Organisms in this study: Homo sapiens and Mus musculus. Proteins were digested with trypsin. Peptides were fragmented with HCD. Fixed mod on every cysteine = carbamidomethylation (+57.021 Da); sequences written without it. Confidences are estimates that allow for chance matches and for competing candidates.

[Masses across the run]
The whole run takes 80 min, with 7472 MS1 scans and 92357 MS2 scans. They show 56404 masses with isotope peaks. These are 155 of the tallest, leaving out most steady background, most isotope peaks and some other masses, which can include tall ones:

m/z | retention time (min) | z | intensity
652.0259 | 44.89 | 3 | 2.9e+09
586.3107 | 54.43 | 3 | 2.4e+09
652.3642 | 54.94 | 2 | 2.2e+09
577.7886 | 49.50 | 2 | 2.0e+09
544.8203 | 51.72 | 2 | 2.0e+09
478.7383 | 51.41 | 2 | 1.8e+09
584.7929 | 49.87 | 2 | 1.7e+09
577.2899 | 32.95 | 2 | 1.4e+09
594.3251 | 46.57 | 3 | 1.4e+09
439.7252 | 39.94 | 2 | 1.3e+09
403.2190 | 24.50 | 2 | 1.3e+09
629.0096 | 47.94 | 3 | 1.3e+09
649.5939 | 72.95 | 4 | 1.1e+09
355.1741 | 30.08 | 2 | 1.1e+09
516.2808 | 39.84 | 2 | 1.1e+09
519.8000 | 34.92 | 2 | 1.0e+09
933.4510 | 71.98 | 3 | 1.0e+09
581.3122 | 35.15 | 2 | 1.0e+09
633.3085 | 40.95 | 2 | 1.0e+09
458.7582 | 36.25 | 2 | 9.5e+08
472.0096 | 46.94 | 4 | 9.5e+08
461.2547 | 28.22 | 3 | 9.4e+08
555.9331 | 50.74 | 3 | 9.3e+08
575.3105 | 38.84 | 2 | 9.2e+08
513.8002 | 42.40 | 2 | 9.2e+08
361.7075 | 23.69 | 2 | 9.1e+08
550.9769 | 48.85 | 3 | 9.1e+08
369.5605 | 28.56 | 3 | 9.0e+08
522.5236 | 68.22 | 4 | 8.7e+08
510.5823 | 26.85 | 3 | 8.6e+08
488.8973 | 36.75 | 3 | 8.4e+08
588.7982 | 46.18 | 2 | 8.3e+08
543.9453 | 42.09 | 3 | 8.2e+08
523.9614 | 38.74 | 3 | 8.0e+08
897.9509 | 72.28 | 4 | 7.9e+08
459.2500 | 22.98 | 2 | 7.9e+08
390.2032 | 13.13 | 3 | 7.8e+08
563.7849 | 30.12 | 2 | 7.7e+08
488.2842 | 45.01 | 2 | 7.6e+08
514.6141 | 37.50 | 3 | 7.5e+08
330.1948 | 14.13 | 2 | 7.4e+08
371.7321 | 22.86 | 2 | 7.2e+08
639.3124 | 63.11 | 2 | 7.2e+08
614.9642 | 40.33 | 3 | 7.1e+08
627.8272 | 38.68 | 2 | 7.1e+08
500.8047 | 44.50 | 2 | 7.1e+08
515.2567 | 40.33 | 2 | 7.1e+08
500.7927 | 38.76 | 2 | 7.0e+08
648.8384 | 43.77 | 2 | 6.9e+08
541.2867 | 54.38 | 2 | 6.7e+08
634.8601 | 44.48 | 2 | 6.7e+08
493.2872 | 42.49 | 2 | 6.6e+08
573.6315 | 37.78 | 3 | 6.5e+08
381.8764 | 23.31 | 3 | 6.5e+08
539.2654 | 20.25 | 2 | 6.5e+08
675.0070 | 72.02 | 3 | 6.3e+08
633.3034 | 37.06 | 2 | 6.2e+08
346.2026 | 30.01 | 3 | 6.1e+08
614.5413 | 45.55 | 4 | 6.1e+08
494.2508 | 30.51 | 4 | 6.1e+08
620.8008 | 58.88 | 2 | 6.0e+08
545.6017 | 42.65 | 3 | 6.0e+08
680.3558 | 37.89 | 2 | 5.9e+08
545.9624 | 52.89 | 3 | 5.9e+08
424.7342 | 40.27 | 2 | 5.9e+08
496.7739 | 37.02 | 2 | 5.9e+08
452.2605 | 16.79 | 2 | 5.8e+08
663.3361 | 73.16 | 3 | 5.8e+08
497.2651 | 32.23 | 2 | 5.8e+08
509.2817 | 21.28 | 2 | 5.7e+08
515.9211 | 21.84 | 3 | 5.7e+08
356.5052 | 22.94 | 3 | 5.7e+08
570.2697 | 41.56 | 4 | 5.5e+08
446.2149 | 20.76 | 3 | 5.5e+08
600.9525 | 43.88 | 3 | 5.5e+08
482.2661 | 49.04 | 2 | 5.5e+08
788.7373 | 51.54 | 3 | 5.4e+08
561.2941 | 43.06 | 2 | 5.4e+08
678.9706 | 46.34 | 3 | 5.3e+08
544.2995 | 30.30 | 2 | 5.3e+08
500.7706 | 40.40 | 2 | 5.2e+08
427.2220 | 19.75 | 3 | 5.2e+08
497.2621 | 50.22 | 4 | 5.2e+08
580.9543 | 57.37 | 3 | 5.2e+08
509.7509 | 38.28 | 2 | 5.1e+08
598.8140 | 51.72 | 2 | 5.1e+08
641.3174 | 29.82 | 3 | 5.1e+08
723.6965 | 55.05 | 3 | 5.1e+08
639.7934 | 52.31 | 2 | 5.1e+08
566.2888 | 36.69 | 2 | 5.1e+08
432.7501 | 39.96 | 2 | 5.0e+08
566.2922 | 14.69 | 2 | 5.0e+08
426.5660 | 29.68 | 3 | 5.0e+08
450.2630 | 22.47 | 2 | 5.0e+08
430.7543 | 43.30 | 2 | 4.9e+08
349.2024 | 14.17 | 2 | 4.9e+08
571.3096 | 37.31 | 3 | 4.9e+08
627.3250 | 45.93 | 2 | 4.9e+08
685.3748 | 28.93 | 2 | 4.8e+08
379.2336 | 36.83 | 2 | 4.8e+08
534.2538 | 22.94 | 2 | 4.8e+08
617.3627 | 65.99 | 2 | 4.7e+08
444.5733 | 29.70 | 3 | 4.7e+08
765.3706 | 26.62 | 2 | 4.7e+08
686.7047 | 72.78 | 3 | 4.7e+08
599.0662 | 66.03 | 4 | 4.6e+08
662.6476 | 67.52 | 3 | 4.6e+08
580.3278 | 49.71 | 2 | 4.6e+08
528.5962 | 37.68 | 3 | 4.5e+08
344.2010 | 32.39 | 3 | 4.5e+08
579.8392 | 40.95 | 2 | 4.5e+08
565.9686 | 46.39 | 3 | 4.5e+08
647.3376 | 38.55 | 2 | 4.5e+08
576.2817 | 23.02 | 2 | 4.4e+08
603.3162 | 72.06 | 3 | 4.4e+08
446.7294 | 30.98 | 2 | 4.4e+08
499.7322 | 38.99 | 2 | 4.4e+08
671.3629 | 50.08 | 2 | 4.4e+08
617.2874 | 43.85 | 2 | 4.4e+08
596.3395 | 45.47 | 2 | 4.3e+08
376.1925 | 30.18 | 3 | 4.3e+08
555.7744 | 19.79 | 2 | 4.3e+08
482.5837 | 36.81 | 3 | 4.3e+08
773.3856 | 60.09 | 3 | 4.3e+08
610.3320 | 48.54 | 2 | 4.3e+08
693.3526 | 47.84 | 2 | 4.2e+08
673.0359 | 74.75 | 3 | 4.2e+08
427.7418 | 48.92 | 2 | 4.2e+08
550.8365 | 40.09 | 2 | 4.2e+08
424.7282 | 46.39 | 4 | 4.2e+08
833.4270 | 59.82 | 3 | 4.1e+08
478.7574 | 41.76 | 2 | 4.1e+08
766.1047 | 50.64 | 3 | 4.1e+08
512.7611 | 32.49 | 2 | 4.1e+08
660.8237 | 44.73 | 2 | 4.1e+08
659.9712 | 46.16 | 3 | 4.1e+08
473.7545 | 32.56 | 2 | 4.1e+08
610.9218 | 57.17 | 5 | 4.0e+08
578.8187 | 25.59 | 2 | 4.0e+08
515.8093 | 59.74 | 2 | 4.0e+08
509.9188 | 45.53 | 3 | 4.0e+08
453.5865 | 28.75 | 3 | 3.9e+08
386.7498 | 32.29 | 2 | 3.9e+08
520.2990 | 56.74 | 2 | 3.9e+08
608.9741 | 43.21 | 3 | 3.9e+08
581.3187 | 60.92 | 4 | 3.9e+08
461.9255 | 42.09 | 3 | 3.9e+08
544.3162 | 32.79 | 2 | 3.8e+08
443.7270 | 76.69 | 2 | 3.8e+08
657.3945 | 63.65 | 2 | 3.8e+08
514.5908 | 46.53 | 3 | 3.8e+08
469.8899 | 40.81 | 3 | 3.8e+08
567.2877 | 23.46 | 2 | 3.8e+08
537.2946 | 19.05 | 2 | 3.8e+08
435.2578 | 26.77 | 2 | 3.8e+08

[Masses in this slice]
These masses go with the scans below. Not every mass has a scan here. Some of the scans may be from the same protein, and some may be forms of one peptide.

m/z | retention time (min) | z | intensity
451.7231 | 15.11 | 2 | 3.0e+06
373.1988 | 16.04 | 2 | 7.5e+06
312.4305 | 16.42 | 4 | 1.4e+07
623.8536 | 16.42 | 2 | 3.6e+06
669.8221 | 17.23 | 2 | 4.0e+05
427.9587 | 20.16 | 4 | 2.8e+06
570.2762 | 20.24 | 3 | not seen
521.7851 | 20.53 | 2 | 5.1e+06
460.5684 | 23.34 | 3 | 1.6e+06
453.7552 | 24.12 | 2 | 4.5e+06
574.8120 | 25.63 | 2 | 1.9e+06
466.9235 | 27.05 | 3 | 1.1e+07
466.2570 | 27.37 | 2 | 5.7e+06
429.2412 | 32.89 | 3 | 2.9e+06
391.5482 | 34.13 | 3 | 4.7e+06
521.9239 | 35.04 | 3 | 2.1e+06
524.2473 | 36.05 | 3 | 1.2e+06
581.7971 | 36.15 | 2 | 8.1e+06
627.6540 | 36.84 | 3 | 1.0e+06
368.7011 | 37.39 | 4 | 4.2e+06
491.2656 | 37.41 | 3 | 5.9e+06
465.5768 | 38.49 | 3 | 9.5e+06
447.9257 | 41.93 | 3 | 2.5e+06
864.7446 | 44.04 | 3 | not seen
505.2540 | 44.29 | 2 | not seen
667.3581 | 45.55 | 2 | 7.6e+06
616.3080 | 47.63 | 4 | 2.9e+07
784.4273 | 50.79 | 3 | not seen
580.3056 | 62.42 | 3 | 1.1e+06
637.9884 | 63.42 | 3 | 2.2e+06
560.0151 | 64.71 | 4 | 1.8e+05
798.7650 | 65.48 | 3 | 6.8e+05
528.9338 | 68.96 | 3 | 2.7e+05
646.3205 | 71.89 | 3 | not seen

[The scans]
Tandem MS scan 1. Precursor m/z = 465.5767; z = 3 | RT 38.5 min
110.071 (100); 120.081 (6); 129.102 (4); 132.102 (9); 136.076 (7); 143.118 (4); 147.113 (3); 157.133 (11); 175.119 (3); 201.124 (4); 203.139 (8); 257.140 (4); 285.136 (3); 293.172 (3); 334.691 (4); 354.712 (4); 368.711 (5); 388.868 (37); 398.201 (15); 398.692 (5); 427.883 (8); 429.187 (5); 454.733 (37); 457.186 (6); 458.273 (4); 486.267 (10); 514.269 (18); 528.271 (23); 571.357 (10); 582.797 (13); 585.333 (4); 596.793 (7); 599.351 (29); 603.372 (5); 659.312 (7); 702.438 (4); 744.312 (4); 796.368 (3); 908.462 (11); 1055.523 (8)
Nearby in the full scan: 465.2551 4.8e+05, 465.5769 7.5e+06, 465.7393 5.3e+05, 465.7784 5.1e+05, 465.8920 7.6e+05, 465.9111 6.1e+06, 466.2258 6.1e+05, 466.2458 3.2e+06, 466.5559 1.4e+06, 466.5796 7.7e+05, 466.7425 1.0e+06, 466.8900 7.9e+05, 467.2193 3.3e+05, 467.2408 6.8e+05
First choice: ERSLLHGDFHAL (confident, 99%)
Ions assigned: 132.102: y1; 203.139: y2; 659.312: y6; 796.368: y7; 398.692: y7++; 486.267: b4; 599.351: b5; 368.711: b6++; 908.462: b8; 454.733: b8++; 1055.523: b9; 528.271: b9++; 596.793: b10++; 458.273: a4; 571.357: a5; 201.124: SL internal; 257.140: FH-CO internal; 285.136: FH internal; 457.186: HGDF internal; 110.071: H immonium; 120.081: F immonium

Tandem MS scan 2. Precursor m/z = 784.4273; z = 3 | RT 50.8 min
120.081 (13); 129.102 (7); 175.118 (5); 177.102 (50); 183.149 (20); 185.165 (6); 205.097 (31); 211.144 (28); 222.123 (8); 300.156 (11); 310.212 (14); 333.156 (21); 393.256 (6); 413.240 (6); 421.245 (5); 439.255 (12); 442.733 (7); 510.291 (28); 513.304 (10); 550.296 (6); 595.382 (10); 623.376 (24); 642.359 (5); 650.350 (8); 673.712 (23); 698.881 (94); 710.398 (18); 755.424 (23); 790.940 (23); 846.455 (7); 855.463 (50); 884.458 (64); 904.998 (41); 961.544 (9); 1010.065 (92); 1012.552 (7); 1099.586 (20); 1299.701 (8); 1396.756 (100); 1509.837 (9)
First choice: GFQPLVEALPSISKPHSTSTVR (confident, 99%)
Ions assigned: 175.118: y1; 650.350: y6; 884.458: y8; 442.733: y8++; 1012.552: y9; 1099.586: y10; 550.296: y10++; 1299.701: y12; 1396.756: y13; 698.881: y13++; 1509.837: y14; 755.424: y14++; 790.940: y15++; 855.463: y16++; 904.998: y17++; 961.544: y18++; 1010.065: y19++; 673.712: y19+++; 205.097: b2; 333.156: b3; 642.359: b6; 846.455: y16-H2O++; 177.102: a2; 183.149: PL-CO internal; 211.144: PL internal; 300.156: VEA internal; 310.212: PLV internal; 413.240: LVEA internal; 439.255: PLVE internal; 510.291: PLVEA internal; 513.304: PSISK internal; 623.376: PLVEAL internal; 120.081: F immonium

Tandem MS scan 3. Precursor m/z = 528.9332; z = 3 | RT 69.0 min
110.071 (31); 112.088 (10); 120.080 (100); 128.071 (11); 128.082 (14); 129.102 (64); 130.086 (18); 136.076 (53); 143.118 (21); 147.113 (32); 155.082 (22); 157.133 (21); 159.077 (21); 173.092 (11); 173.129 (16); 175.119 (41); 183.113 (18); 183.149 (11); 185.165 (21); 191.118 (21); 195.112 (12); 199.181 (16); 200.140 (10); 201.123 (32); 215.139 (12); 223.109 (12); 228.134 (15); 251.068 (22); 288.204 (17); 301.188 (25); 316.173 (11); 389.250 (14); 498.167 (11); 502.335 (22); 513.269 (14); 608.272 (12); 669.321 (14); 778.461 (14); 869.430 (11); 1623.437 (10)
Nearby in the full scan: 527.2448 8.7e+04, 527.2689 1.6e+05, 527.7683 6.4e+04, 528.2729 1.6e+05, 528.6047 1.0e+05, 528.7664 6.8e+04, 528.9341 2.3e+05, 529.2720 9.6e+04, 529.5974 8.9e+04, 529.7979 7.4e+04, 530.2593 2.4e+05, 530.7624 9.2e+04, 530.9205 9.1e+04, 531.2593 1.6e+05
First choice: not identified

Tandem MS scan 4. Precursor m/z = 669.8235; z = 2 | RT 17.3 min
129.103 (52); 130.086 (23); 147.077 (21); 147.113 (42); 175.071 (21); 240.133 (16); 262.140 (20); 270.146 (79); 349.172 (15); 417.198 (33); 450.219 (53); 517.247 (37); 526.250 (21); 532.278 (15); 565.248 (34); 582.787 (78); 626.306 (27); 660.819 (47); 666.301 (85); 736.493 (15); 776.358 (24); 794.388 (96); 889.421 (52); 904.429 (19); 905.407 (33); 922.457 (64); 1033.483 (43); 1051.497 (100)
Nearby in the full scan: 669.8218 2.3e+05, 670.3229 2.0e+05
First choice: SSIEQKTDTSDK (confident, 99%)
Ions assigned: 147.113: y1; 262.140: y2; 349.172: y3; 450.219: y4; 565.248: y5; 666.301: y6; 794.388: y7; 922.457: y8; 1051.497: y9; 526.250: y9++; 582.787: y10++; 626.306: y11++; 175.071: b2; 417.198: b4; 889.421: b8; 129.103: y1-H2O; 130.086: y1-NH3; 904.429: y8-H2O; 1033.483: y9-H2O; 517.247: y9-H2O++; 270.146: b3-H2O; 147.077: a2; 660.819: prec-H2O++

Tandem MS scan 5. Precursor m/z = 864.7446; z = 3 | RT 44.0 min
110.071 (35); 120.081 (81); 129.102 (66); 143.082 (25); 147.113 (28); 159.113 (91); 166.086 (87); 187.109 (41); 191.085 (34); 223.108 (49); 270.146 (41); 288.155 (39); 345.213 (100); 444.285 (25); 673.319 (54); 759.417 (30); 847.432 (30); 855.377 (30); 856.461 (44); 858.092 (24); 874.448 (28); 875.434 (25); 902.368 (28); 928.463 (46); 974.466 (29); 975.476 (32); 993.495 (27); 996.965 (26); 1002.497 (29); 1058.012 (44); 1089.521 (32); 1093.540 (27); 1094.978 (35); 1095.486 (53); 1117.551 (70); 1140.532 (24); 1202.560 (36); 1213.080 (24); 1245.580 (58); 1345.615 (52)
First choice: SMSTAMQYCQQGLIHPHTGAVFK (fairly confident, 90%)
Ions assigned: 147.113: y1; 759.417: y7; 856.461: y8; 928.463: y16++; 1058.012: y18++; 1093.540: y19++; 129.102: y1-H2O; 191.085: a2; 110.071: H immonium; 120.081: F immonium

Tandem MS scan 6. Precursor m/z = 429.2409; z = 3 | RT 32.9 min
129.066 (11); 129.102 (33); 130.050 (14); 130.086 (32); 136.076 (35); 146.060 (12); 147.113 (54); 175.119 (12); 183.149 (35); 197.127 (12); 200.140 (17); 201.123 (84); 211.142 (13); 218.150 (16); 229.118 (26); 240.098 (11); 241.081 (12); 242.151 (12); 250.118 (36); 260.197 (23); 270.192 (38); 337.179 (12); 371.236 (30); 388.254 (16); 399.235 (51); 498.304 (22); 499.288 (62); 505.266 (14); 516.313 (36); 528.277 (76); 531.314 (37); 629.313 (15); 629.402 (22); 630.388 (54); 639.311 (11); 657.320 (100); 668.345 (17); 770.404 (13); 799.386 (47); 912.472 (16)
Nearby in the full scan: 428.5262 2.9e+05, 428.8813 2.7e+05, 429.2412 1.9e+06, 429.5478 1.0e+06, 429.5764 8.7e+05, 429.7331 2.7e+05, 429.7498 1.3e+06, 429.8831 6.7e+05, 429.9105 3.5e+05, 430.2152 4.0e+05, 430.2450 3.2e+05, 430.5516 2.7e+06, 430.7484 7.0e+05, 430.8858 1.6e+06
First choice: RLEEELQQLK (confident, 99%)
Ions assigned: 147.113: y1; 260.197: y2; 388.254: y3; 516.313: y4; 629.402: y5; 270.192: b2; 399.235: b3; 528.277: b4; 657.320: b5; 770.404: b6; 129.102: y1-H2O; 130.086: y1-NH3; 498.304: y4-H2O; 499.288: y4-NH3; 639.311: b5-H2O; 371.236: a3; 242.151: LQ internal

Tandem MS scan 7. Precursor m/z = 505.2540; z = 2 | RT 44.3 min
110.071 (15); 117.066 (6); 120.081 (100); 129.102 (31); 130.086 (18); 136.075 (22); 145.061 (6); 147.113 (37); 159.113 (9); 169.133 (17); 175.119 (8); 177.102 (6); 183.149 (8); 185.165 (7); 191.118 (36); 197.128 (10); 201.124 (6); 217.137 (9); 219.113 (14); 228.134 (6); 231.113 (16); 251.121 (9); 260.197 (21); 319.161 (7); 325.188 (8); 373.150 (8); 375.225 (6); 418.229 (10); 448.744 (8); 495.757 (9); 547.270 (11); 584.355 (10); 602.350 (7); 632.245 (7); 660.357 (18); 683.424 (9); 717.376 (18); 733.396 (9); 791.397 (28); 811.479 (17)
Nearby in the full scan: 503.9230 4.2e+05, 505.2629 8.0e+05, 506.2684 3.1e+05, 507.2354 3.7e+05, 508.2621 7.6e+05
First choice: AFMIEVGDK (confident, 99%)
Ions assigned: 147.113: y1; 319.161: y3; 418.229: y4; 547.270: y5; 660.357: y6; 791.397: y7; 219.113: b2; 129.102: y1-H2O; 130.086: y1-NH3; 191.118: a2; 120.081: F immonium

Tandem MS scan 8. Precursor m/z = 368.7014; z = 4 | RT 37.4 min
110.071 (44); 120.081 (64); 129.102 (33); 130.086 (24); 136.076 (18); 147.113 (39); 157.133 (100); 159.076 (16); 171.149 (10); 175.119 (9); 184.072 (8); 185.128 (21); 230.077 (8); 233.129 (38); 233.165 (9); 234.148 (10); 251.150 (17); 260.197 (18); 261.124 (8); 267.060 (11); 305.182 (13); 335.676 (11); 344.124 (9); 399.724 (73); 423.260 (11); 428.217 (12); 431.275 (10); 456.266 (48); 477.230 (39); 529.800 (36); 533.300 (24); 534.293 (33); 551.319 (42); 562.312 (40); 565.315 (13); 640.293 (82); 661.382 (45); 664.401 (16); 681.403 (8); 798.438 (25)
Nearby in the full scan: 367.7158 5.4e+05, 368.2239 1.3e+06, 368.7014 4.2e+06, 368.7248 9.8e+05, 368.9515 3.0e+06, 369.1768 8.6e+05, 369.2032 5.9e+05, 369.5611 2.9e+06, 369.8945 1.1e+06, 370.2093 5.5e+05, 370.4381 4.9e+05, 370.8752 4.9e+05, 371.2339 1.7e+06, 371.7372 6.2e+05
First choice: INDAFLHVMQRK (confident, 99%)
Ions assigned: 147.113: y1; 431.275: y3; 562.312: y4; 661.382: y5; 798.438: y6; 399.724: y6++; 456.266: y7++; 529.800: y8++; 565.315: y9++; 129.102: y1-H2O; 130.086: y1-NH3; 230.077: ND internal; 251.150: LH internal; 110.071: H immonium; 120.081: F immonium

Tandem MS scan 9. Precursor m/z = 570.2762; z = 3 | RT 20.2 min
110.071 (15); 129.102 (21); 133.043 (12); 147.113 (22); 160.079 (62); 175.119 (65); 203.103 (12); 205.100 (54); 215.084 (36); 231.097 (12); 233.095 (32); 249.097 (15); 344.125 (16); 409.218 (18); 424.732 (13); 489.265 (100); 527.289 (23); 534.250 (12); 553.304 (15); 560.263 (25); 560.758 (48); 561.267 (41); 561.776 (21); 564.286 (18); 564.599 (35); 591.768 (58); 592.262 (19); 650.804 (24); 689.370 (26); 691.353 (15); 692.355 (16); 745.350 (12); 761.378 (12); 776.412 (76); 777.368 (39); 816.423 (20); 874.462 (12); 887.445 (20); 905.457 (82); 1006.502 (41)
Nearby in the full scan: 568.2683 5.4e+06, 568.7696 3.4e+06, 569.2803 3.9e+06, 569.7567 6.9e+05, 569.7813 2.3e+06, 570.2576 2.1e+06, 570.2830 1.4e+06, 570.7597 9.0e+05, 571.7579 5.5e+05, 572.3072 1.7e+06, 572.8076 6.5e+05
First choice: RAALDDRYHSDFSR (fairly confident, 90%)
Ions assigned: 175.119: y1; 409.218: y3; 534.250: y8++; 591.768: y9++; 527.289: b5; 650.804: b11++; 564.599: prec-NH3+++; 110.071: H immonium

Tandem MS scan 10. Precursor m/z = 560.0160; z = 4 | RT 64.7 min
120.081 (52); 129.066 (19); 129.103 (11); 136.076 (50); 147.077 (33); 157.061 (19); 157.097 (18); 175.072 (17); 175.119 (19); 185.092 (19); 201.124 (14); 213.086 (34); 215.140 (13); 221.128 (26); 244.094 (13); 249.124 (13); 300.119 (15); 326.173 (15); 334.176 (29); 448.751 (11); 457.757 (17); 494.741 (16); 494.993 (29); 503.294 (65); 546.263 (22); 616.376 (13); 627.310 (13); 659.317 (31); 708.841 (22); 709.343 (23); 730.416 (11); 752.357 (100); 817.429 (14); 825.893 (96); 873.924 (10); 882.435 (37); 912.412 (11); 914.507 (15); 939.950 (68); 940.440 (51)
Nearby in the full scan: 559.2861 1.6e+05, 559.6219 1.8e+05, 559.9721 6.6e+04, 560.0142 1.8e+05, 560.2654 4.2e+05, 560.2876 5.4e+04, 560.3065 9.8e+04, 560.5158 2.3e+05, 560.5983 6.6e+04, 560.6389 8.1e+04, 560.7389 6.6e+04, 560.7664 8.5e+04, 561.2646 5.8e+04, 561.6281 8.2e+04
First choice: SSSPDLFSYIRHWDQNER (confident, 99%)
Ions assigned: 175.119: y1; 546.263: y4; 708.841: y10++; 752.357: y11++; 825.893: y12++; 882.435: y13++; 939.950: y14++; 659.317: y15+++; 494.741: y15++++; 175.072: b2; 627.310: b11++; 873.924: y13-NH3++; 157.061: b2-H2O; 244.094: b3-H2O; 147.077: a2; 157.097: SP-CO internal; 185.092: SP internal; 213.086: PD internal; 300.119: SPD internal; 326.173: PDL internal; 120.081: F immonium; 136.076: Y immonium; 494.993: y15++++ isotope; 709.343: y10++ isotope

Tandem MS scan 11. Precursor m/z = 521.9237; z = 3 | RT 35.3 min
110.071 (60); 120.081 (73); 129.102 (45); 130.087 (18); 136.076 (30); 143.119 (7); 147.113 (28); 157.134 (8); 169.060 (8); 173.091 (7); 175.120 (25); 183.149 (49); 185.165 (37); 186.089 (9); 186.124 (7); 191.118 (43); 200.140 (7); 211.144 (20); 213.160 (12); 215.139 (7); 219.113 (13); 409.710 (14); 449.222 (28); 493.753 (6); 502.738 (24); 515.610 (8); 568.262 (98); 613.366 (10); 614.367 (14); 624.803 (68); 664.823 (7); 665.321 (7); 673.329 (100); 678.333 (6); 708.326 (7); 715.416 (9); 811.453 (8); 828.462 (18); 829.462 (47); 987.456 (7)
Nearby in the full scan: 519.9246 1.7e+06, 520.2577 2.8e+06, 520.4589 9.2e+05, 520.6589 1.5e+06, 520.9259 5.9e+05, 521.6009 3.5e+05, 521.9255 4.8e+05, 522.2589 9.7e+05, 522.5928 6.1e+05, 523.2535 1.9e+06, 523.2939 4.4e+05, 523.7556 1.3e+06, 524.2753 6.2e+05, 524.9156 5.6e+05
First choice: AFPLMGETQERER (confident, 99%)
Ions assigned: 175.120: y1; 409.710: y6++; 502.738: y8++; 568.262: y9++; 624.803: y10++; 673.329: y11++; 449.222: y11+++; 219.113: b2; 987.456: y8-NH3; 191.118: a2; 183.149: PL-CO internal; 211.144: PL internal; 120.081: F immonium

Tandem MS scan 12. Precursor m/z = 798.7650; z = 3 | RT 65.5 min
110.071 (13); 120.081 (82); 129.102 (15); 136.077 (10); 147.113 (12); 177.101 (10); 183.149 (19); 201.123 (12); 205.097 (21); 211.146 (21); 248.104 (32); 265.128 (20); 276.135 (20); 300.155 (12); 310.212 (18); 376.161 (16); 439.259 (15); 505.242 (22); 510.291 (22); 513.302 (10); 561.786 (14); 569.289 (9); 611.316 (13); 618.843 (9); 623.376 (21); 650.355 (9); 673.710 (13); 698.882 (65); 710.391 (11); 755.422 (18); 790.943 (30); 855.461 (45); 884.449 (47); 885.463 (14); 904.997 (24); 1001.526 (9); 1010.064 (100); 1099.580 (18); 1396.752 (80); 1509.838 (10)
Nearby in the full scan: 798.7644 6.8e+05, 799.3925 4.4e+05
First choice: (+43.01)-GFQPLVEALPSISKPHSTSTVR (doubtful, 30%) or other (leaning, 70%)
Ions assigned: 884.449: y8; 1099.580: y10; 1396.752: y13; 698.882: y13++; 1509.838: y14; 755.422: y14++; 790.943: y15++; 855.461: y16++; 904.997: y17++; 1010.064: y19++; 673.710: y19+++; 248.104: b2; 376.161: b3; 1001.526: b19-H2O++; 183.149: PL-CO internal; 201.123: SI internal; 211.146: PL internal; 276.135: FQ internal; 300.155: VEA internal; 310.212: PLV internal; 510.291: PLVEA internal; 513.302: PSISK internal; 623.376: PLVEAL internal; 110.071: H immonium; 120.081: F immonium

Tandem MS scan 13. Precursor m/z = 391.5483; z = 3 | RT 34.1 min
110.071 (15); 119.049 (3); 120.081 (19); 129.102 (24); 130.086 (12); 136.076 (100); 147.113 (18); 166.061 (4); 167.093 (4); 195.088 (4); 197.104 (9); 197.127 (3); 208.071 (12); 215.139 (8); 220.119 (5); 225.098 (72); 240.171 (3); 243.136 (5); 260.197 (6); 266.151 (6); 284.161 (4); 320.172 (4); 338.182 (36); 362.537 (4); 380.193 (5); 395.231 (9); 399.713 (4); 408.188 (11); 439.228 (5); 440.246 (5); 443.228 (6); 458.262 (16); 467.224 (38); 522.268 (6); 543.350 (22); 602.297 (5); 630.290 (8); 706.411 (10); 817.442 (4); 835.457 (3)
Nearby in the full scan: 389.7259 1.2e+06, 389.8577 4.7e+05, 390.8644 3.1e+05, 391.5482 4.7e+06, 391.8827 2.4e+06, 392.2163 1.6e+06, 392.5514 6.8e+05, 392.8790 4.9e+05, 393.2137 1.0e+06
First choice: SHLEYLST(-18.01)LK (tentative, 55%) or SHLEYLS(-18.01)TLK (doubtful, 30%)
Ions assigned for the leading candidate: 147.113: y1; 260.197: y2; 543.350: y5; 706.411: y6; 835.457: y7; 362.537: y9+++; 225.098: b2; 338.182: b3; 467.224: b4; 630.290: b5; 129.102: y1-H2O; 130.086: y1-NH3; 817.442: y7-H2O; 320.172: b3-H2O; 197.104: a2; 439.228: a4; 602.297: a5; 197.127: T(-18.01)L internal; 215.139: LE-CO internal; 243.136: LE internal; 266.151: LST(-18.01)-H2O internal; 284.161: LST(-18.01) internal; 380.193: HLE internal; 110.071: H immonium; 136.076: Y immonium

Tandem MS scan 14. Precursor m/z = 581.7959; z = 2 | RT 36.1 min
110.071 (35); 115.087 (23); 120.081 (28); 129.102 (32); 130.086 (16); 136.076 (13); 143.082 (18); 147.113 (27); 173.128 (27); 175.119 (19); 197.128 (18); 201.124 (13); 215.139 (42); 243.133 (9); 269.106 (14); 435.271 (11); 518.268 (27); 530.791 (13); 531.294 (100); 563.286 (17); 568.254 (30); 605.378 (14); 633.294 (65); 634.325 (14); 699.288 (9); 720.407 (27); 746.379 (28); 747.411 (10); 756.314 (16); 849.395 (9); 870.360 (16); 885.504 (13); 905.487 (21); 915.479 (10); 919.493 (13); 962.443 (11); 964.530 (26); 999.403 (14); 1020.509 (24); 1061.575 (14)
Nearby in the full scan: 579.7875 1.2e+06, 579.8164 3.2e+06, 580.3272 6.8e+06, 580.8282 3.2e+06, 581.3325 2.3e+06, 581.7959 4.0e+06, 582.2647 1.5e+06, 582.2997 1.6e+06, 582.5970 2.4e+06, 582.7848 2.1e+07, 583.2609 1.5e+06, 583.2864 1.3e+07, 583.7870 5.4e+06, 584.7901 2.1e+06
First choice: AADGQDAVFLR (confident, 99%)
Ions assigned: 175.119: y1; 435.271: y3; 605.378: y5; 720.407: y6; 905.487: y8; 1020.509: y9; 143.082: b2; 115.087: a2; 120.081: F immonium

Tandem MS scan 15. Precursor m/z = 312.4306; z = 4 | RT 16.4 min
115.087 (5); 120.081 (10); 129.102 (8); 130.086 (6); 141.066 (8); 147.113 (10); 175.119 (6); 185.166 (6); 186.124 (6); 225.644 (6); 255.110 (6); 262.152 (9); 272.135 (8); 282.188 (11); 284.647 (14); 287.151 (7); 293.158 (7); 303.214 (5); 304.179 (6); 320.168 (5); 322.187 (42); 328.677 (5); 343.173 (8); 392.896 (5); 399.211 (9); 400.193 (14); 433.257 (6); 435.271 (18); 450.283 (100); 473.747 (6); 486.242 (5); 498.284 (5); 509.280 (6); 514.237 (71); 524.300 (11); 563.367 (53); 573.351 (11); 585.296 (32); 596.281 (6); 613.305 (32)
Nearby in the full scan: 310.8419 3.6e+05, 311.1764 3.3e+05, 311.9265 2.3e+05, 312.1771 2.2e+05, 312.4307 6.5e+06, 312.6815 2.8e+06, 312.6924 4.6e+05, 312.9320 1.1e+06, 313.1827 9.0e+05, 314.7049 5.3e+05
First choice: ADRAGNVIFRK (confident, 99%)
Ions assigned: 147.113: y1; 303.214: y2; 450.283: y3; 225.644: y3++; 563.367: y4; 282.188: y4++; 343.173: b3; 129.102: y1-H2O; 130.086: y1-NH3; 433.257: y3-NH3; 399.211: RAGN internal; 400.193: DRAG internal; 120.081: F immonium

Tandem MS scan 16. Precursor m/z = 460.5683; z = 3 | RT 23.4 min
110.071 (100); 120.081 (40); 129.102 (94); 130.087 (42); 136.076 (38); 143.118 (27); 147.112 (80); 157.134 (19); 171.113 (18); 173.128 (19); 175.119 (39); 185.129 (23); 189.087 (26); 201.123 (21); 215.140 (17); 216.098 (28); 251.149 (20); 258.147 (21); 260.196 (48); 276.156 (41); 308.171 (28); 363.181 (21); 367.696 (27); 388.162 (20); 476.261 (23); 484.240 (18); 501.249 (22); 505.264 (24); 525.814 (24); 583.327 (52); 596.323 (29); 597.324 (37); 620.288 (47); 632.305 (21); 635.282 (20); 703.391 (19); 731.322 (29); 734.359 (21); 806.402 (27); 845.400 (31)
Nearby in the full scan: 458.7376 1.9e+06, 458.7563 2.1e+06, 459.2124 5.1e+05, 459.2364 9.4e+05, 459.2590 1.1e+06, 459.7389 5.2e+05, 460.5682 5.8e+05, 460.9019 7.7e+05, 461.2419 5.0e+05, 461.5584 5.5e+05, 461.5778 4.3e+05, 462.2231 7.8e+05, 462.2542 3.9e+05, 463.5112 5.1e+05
First choice: NGLHLPQDTQEK (fairly confident, 90%)
Ions assigned: 147.112: y1; 276.156: y2; 505.264: y4; 620.288: y5; 845.400: y7; 129.102: y1-H2O; 130.087: y1-NH3; 258.147: y2-H2O; 731.322: y6-NH3; 308.171: GLH internal; 476.261: HLPQ internal; 110.071: H immonium

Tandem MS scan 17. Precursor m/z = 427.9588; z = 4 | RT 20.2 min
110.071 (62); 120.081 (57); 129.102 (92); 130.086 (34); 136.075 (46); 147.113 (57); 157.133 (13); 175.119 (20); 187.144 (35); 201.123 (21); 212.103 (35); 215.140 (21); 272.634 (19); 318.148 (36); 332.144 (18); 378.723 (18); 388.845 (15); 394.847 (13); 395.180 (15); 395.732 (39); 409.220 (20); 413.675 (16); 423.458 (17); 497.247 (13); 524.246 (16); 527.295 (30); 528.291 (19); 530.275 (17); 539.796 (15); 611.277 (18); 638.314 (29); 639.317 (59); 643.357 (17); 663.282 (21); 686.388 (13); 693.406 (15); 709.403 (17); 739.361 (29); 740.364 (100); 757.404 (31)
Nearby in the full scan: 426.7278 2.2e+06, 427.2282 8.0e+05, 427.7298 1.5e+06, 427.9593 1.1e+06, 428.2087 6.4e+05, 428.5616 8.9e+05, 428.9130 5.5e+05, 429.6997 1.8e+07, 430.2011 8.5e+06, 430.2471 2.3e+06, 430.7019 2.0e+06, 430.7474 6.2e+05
The same neutral mass as scan 9, at another charge and at about the same time. The peaks in common include that scan's b5, y1 and y3.
First choice: RAALDDRYHSDFSR (fairly confident, 90%)
Ions assigned: 175.119: y1; 409.220: y3; 524.246: y4; 611.277: y5; 394.847: y9+++; 527.295: b5; 423.458: prec-H2O++++; 110.071: H immonium; 120.081: F immonium; 136.075: Y immonium; 395.180: y9+++ isotope

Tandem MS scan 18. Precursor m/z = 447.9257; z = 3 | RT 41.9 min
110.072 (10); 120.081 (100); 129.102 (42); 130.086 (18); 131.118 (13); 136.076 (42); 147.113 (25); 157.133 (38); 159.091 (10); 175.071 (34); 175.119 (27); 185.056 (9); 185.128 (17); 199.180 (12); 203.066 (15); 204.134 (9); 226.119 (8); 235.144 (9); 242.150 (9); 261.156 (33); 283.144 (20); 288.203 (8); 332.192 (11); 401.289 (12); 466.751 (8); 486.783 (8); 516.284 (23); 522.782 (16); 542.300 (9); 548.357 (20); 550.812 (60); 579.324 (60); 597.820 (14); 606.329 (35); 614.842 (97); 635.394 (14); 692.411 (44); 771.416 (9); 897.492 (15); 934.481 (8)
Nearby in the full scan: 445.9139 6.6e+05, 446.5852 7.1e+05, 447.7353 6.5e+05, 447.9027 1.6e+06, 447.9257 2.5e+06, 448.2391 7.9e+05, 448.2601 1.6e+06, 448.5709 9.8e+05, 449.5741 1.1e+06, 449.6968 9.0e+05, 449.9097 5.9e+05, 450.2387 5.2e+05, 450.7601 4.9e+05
First choice: LALLREQWAGGK (confident, 99%)
Ions assigned: 147.113: y1; 204.134: y2; 261.156: y3; 332.192: y4; 522.782: y9++; 579.324: y10++; 614.842: y11++; 185.128: b2; 129.102: y1-H2O; 130.086: y1-NH3; 606.329: y11-NH3++; 157.133: a2; 159.091: W immonium

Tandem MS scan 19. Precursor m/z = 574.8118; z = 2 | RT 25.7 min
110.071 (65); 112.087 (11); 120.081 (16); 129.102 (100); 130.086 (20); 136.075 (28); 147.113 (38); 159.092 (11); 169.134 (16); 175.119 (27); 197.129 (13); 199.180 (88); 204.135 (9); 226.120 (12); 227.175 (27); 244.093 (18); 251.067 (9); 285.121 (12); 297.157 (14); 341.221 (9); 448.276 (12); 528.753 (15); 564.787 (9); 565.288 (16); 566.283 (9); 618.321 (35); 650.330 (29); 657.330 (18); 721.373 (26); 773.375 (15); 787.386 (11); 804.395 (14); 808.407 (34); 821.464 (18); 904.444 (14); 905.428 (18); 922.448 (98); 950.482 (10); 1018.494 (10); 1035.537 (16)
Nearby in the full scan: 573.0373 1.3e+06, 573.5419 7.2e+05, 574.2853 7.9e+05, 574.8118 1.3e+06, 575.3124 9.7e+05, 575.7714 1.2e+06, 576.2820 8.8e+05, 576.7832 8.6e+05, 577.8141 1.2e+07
First choice: LLNSASDTSLK (confident, 99%)
Ions assigned: 147.113: y1; 448.276: y4; 650.330: y6; 721.373: y7; 808.407: y8; 922.448: y9; 1035.537: y10; 227.175: b2; 341.221: b3; 129.102: y1-H2O; 130.086: y1-NH3; 904.444: y9-H2O; 905.428: y9-NH3; 1018.494: y10-NH3; 199.180: a2

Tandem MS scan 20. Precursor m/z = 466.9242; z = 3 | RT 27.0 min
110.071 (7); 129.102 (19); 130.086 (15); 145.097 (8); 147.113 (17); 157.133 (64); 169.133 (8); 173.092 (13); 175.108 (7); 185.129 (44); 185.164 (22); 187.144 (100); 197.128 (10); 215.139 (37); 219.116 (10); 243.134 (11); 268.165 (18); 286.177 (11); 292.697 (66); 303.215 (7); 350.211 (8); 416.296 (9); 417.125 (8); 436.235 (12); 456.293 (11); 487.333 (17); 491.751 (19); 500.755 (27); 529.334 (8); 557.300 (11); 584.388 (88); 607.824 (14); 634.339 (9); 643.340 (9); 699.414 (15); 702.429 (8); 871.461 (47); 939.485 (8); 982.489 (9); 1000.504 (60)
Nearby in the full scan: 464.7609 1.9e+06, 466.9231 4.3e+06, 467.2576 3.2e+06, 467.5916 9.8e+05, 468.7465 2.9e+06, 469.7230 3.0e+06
First choice: LATIEGDDPALRK (confident, 99%)
Ions assigned: 147.113: y1; 303.215: y2; 416.296: y3; 487.333: y4; 584.388: y5; 292.697: y5++; 699.414: y6; 350.211: y6++; 871.461: y8; 436.235: y8++; 1000.504: y9; 500.755: y9++; 557.300: y10++; 607.824: y11++; 643.340: y12++; 185.129: b2; 286.177: b3; 129.102: y1-H2O; 130.086: y1-NH3; 982.489: y9-H2O; 491.751: y9-H2O++; 634.339: y12-H2O++; 268.165: b3-H2O; 157.133: a2; 145.097: AT-CO internal; 173.092: AT internal; 187.144: TI-CO internal; 197.128: TI-H2O internal; 215.139: TI internal; 243.134: IE internal; 417.125: EGDD internal

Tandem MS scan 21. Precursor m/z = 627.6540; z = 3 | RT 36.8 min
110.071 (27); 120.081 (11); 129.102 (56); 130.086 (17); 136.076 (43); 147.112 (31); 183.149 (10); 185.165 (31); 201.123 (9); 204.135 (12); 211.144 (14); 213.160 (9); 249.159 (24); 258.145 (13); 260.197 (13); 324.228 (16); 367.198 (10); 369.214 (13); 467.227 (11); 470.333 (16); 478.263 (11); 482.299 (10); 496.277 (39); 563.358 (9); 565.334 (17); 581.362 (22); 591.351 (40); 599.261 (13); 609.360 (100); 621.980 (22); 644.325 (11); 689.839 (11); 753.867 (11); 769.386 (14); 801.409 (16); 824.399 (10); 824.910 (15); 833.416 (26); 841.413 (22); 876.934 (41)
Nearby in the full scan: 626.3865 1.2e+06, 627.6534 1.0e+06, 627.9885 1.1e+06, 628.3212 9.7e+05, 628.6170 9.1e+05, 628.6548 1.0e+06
First choice: KAENTRWDYLTQVEK (fairly confident, 90%)
Ions assigned: 147.112: y1; 841.413: y13++; 876.934: y14++; 689.839: b11++; 753.867: b12++; 129.102: y1-H2O; 130.086: y1-NH3; 258.145: y2-H2O; 621.980: prec-NH3+++; 136.076: Y immonium

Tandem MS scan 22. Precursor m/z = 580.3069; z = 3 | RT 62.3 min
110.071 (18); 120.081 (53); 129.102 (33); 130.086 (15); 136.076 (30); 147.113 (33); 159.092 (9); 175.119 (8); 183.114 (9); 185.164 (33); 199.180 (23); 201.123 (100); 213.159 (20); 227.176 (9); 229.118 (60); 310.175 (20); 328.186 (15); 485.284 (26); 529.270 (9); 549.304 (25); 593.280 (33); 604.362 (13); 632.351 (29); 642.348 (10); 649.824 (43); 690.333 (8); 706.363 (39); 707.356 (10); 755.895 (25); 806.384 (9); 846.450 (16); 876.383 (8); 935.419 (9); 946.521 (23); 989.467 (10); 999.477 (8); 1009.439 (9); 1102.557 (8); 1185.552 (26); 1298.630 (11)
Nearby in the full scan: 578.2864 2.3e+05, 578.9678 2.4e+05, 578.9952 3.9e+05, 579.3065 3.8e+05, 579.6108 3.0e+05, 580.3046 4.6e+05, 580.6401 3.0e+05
First choice: DLVLLGEQFREEYK (confident, 99%)
Ions assigned: 147.113: y1; 310.175: y2; 999.477: y7; 1185.552: y9; 593.280: y9++; 1298.630: y10; 649.824: y10++; 706.363: y11++; 755.895: y12++; 229.118: b2; 328.186: b3; 129.102: y1-H2O; 130.086: y1-NH3; 201.123: a2; 185.164: LV-CO internal; 199.180: LL-CO internal; 213.159: LV internal; 227.176: LL internal; 120.081: F immonium; 136.076: Y immonium

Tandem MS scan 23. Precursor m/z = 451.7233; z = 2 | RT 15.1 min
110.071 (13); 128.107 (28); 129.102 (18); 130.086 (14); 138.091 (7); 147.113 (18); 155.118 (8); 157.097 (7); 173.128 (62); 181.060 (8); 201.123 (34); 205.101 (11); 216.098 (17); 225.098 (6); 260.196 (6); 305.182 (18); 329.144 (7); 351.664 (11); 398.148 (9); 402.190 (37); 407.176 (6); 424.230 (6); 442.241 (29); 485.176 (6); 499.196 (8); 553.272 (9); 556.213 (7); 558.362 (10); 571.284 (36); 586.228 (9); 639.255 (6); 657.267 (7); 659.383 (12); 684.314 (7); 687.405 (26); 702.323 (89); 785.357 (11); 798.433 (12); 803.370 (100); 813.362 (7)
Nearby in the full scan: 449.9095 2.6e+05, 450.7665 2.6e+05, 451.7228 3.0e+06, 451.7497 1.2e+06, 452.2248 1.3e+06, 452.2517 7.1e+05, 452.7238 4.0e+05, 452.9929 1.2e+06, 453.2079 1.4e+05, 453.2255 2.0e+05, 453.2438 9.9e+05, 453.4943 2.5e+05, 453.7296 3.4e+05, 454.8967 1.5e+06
First choice: VTMEHSAK (confident, 99%)
Ions assigned: 147.113: y1; 305.182: y3; 442.241: y4; 571.284: y5; 702.323: y6; 351.664: y6++; 803.370: y7; 402.190: y7++; 201.123: b2; 129.102: y1-H2O; 130.086: y1-NH3; 424.230: y4-H2O; 553.272: y5-H2O; 684.314: y6-H2O; 785.357: y7-H2O; 173.128: a2; 225.098: HS internal; 398.148: MEH internal; 499.196: TMEH internal; 110.071: H immonium

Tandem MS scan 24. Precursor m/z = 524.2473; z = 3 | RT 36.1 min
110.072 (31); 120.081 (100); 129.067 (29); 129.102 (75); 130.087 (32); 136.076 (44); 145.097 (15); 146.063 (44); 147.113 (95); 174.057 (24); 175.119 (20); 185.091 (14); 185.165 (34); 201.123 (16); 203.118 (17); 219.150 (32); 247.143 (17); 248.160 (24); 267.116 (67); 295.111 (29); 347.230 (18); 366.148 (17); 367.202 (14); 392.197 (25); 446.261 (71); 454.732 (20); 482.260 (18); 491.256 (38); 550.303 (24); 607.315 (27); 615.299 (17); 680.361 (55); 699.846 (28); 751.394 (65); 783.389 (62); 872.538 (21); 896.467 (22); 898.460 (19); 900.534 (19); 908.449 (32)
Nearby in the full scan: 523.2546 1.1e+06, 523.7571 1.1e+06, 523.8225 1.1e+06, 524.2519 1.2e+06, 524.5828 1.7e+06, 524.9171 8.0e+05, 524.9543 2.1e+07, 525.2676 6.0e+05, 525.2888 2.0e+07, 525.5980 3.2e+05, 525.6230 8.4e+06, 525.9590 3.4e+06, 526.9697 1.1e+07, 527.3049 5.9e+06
First choice: (+42.01)-MDEEKLPCELHK (fairly confident, 90%)
Ions assigned: 147.113: y1; 783.389: y6; 392.197: y6++; 896.467: y7; 174.057: b1; 129.102: y1-H2O; 130.087: y1-NH3; 146.063: a1; 110.072: H immonium

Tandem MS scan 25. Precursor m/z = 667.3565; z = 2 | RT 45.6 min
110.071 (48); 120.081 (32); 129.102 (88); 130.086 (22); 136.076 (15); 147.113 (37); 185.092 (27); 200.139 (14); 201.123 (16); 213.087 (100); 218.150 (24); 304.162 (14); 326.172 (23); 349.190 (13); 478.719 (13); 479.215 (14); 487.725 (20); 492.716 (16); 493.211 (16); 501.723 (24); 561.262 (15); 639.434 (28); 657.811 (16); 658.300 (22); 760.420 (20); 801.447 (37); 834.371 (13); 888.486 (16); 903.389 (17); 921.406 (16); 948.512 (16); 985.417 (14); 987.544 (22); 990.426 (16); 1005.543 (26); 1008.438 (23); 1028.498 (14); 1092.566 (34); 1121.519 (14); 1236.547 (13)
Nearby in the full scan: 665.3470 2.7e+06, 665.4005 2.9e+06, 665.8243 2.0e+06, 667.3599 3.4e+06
First choice: AGISGFGGGVVEGVK (fairly confident, 90%)
Ions assigned: 147.113: y1; 801.447: y9; 948.512: y10; 1005.543: y11; 1092.566: y12; 129.102: y1-H2O; 130.086: y1-NH3; 120.081: F immonium

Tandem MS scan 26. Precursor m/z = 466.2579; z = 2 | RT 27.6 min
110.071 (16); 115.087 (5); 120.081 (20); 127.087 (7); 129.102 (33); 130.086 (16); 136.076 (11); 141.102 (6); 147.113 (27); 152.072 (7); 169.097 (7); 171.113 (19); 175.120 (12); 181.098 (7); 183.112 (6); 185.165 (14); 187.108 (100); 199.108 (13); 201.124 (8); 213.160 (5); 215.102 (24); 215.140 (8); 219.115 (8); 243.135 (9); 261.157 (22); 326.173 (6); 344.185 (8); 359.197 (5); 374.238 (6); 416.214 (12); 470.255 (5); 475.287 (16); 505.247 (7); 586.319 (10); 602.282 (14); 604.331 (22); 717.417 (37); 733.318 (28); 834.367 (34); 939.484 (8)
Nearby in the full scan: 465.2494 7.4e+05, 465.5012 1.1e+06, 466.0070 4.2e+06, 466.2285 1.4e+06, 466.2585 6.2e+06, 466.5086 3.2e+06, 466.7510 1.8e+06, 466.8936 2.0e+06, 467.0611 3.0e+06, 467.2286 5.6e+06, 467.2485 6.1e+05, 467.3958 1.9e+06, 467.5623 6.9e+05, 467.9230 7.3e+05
First choice: DVIETINK (confident, 99%)
Ions assigned: 147.113: y1; 261.157: y2; 374.238: y3; 475.287: y4; 604.331: y5; 717.417: y6; 215.102: b2; 129.102: y1-H2O; 130.086: y1-NH3; 586.319: y5-H2O; 187.108: a2; 185.165: VI-CO internal; 213.160: VI internal; 215.140: TI internal; 243.135: IE internal

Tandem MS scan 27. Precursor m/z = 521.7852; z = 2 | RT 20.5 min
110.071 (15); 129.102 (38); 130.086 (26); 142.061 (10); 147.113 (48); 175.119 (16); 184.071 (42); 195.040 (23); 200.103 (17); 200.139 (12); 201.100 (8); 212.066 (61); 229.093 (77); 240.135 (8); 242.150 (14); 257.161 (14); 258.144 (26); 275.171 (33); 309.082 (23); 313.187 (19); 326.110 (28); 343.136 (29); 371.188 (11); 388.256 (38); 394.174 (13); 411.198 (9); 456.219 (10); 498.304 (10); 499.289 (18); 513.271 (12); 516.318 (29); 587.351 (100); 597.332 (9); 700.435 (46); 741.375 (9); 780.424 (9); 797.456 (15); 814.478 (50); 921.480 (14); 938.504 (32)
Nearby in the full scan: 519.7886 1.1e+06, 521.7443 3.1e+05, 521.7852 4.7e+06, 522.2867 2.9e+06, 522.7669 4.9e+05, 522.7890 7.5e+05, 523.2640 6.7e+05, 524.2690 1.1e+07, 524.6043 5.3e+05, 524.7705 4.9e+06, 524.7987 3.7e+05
First choice: NNNLVANVGK (leaning, 70%) or other (doubtful, 30%)
Ions assigned: 147.113: y1; 587.351: y6; 700.435: y7; 814.478: y8; 229.093: b2; 343.136: b3; 456.219: b4; 129.102: y1-H2O; 130.086: y1-NH3; 797.456: y8-NH3; 212.066: b2-NH3; 326.110: b3-NH3; 201.100: a2; 513.271: prec-NH3++

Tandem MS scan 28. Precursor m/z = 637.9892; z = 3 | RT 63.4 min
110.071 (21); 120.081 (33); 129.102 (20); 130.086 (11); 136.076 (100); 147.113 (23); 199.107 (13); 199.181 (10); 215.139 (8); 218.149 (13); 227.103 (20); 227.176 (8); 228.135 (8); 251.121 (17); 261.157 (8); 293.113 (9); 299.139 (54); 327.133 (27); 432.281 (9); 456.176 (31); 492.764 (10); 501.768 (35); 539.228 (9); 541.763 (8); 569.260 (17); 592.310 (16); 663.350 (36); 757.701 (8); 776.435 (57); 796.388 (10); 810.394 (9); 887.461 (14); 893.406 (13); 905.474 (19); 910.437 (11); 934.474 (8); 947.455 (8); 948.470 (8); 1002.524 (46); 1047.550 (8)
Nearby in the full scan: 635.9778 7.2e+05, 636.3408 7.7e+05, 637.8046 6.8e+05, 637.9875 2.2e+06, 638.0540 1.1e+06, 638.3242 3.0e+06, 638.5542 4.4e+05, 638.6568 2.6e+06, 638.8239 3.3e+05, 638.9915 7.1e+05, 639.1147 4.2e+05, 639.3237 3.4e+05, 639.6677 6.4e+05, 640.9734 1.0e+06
First choice: YYEILNNPELACTLAK (confident, 99%)
Ions assigned: 147.113: y1; 218.149: y2; 432.281: y4; 592.310: y5; 663.350: y6; 776.435: y7; 905.474: y8; 1002.524: y9; 501.768: y9++; 327.133: b2; 456.176: b3; 569.260: b4; 796.388: b6; 910.437: b7; 129.102: y1-H2O; 130.086: y1-NH3; 887.461: y8-H2O; 492.764: y9-H2O++; 893.406: b7-NH3; 299.139: a2; 199.107: PE-CO internal; 199.181: IL-CO internal; 215.139: TL internal; 227.103: PE internal; 227.176: IL internal; 228.135: LN internal; 293.113: YE internal; 136.076: Y immonium

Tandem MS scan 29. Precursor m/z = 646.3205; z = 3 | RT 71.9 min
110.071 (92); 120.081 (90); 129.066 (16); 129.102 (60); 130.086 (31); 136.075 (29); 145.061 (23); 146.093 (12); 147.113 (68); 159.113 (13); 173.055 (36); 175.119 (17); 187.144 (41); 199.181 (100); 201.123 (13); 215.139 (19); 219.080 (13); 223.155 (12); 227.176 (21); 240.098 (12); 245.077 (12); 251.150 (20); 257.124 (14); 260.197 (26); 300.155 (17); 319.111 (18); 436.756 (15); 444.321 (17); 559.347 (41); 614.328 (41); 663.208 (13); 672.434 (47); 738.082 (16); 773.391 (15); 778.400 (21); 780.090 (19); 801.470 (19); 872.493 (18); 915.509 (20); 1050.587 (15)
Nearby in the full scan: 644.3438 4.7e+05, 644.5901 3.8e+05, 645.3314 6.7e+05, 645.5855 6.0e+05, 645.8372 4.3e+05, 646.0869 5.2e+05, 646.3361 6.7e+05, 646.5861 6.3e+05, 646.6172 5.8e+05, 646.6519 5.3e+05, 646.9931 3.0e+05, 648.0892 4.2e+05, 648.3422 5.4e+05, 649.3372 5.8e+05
First choice: unknown

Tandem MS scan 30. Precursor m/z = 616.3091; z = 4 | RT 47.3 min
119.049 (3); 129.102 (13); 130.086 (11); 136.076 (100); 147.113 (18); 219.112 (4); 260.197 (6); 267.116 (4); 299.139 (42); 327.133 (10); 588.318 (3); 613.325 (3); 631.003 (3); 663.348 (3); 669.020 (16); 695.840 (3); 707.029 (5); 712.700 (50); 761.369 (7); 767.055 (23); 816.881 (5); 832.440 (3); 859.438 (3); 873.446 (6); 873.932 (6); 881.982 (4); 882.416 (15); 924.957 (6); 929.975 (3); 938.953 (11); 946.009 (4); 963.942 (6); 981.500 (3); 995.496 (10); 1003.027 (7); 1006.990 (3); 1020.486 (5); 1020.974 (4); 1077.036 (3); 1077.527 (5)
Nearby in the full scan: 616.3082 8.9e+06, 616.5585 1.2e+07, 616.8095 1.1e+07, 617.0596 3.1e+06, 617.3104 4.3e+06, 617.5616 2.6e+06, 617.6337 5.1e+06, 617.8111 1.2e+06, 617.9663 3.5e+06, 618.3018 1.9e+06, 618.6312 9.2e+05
First choice: YYMNQVEETRYRVDQNLLK (fairly confident, 90%)
Ions assigned: 147.113: y1; 260.197: y2; 832.440: y13++; 881.982: y14++; 588.318: y14+++; 946.009: y15++; 631.003: y15+++; 1003.027: y16++; 669.020: y16+++; 712.700: y17+++; 767.055: y18+++; 327.133: b2; 129.102: y1-H2O; 130.086: y1-NH3; 299.139: a2; 136.076: Y immonium

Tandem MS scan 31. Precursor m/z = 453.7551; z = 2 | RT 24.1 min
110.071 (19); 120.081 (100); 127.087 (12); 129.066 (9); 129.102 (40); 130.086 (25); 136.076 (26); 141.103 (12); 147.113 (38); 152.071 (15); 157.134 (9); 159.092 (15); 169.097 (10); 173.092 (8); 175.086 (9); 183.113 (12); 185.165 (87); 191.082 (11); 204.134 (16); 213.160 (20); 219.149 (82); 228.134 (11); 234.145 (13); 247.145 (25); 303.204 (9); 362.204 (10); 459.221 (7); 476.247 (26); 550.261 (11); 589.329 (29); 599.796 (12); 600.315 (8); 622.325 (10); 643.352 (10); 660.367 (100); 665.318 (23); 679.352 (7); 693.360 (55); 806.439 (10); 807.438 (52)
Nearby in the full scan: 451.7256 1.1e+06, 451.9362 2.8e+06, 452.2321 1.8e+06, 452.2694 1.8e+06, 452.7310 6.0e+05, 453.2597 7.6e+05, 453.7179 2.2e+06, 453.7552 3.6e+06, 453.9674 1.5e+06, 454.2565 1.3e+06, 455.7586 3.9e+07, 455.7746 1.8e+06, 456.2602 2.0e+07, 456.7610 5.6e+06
First choice: VFAINNTK (confident, 99%)
Ions assigned: 147.113: y1; 362.204: y3; 476.247: y4; 589.329: y5; 660.367: y6; 807.438: y7; 247.145: b2; 129.102: y1-H2O; 130.086: y1-NH3; 459.221: y4-NH3; 219.149: a2; 228.134: IN internal; 120.081: F immonium

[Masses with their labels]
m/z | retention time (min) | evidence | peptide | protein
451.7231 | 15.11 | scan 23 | VTMEHSAK | Oxct1
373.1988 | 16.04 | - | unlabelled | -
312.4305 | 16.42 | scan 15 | ADRAGNVIFRK | Oxct1
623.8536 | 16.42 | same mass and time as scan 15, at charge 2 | ADRAGNVIFRK | Oxct1
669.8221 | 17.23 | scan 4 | SSIEQKTDTSDK | Ywhaq
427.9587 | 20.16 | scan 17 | RAALDDRYHSDFSR | Safb
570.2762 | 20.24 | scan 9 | RAALDDRYHSDFSR | Safb
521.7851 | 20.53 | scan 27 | NNNLVANVGK (uncertain) | -
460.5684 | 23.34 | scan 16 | NGLHLPQDTQEK | Thop1
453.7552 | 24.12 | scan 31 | VFAINNTK | Kras (or a close relative)
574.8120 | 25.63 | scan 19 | LLNSASDTSLK | Psd2
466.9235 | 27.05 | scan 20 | LATIEGDDPALRK | Psd2
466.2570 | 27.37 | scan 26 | DVIETINK | Plch2
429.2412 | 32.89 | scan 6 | RLEEELQQLK | Ckap4
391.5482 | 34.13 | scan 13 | SHLEYLST(-18.01)LK (site uncertain) | Slc3a2
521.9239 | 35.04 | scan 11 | AFPLMGETQERER | Psd2
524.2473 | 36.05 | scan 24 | (+42.01)-MDEEKLPCELHK | Psd2
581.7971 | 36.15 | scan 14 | AADGQDAVFLR | Snta1
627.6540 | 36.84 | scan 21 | KAENTRWDYLTQVEK | Cacybp
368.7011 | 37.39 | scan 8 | INDAFLHVMQRK | Cryzl2
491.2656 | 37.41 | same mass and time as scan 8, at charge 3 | INDAFLHVMQRK | Cryzl2
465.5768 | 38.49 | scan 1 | ERSLLHGDFHAL | Slc3a2
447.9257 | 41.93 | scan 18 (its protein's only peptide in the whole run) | LALLREQWAGGK | Sra1 (rests on one peptide)
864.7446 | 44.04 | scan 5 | SMSTAMQYCQQGLIHPHTGAVFK | Cryzl2
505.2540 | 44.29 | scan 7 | AFMIEVGDK | Ca4
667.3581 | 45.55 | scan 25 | AGISGFGGGVVEGVK | Tmcc2
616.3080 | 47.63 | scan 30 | YYMNQVEETRYRVDQNLLK | Thop1
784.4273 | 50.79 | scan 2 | GFQPLVEALPSISKPHSTSTVR | Ca4
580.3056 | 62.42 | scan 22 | DLVLLGEQFREEYK | Gucy1b1
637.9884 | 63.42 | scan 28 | YYEILNNPELACTLAK | Ywhaq
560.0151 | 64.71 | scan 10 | SSSPDLFSYIRHWDQNER | Slc3a2
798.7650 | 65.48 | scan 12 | (+43.01)-GFQPLVEALPSISKPHSTSTVR (only a guess) | Ca4, if the peptide is right
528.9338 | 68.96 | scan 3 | unlabelled | -
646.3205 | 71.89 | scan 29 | unlabelled | -

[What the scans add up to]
- Scans 1, 10 and 13: 3 peptides of Amino acid transporter heavy chain SLC3A2 (Slc3a2, P10852). These scans cover residues 139-148 and 426-455 of its 526 residues.
- Scans 2 and 7: 2 peptides of Carbonic anhydrase 4 (Ca4, Q64444). These scans cover residues 160-168 and 172-193 of its 305 residues. Scan 12 may belong here too.
- Scans 4 and 28: 2 peptides of 14-3-3 protein theta (Ywhaq, P68254). These scans cover residues 63-74 and 178-193 of its 245 residues.
- Scans 5 and 8: 2 peptides of Quinone oxidoreductase-like protein 2 (Cryzl2, Q3UNZ8). These scans cover residues 303-325 and 329-340 of its 350 residues.
- Scans 11, 19, 20 and 24: 4 peptides of PH and SEC7 domain-containing protein 2 (Psd2, Q6P1I6). These scans cover residues 1-12, 266-276, 368-380 and 730-742 of its 770 residues.
- Scans 15 and 23: 2 peptides of Succinyl-CoA:3-ketoacid coenzyme A transferase 1, mitochondrial (Oxct1, Q9D0K2). These scans cover residues 215-225 and 439-446 of its 520 residues.
- Scans 16 and 30: 2 peptides of Thimet oligopeptidase (Thop1, Q8C1A5). These scans cover residues 152-163 and 339-357 of its 687 residues.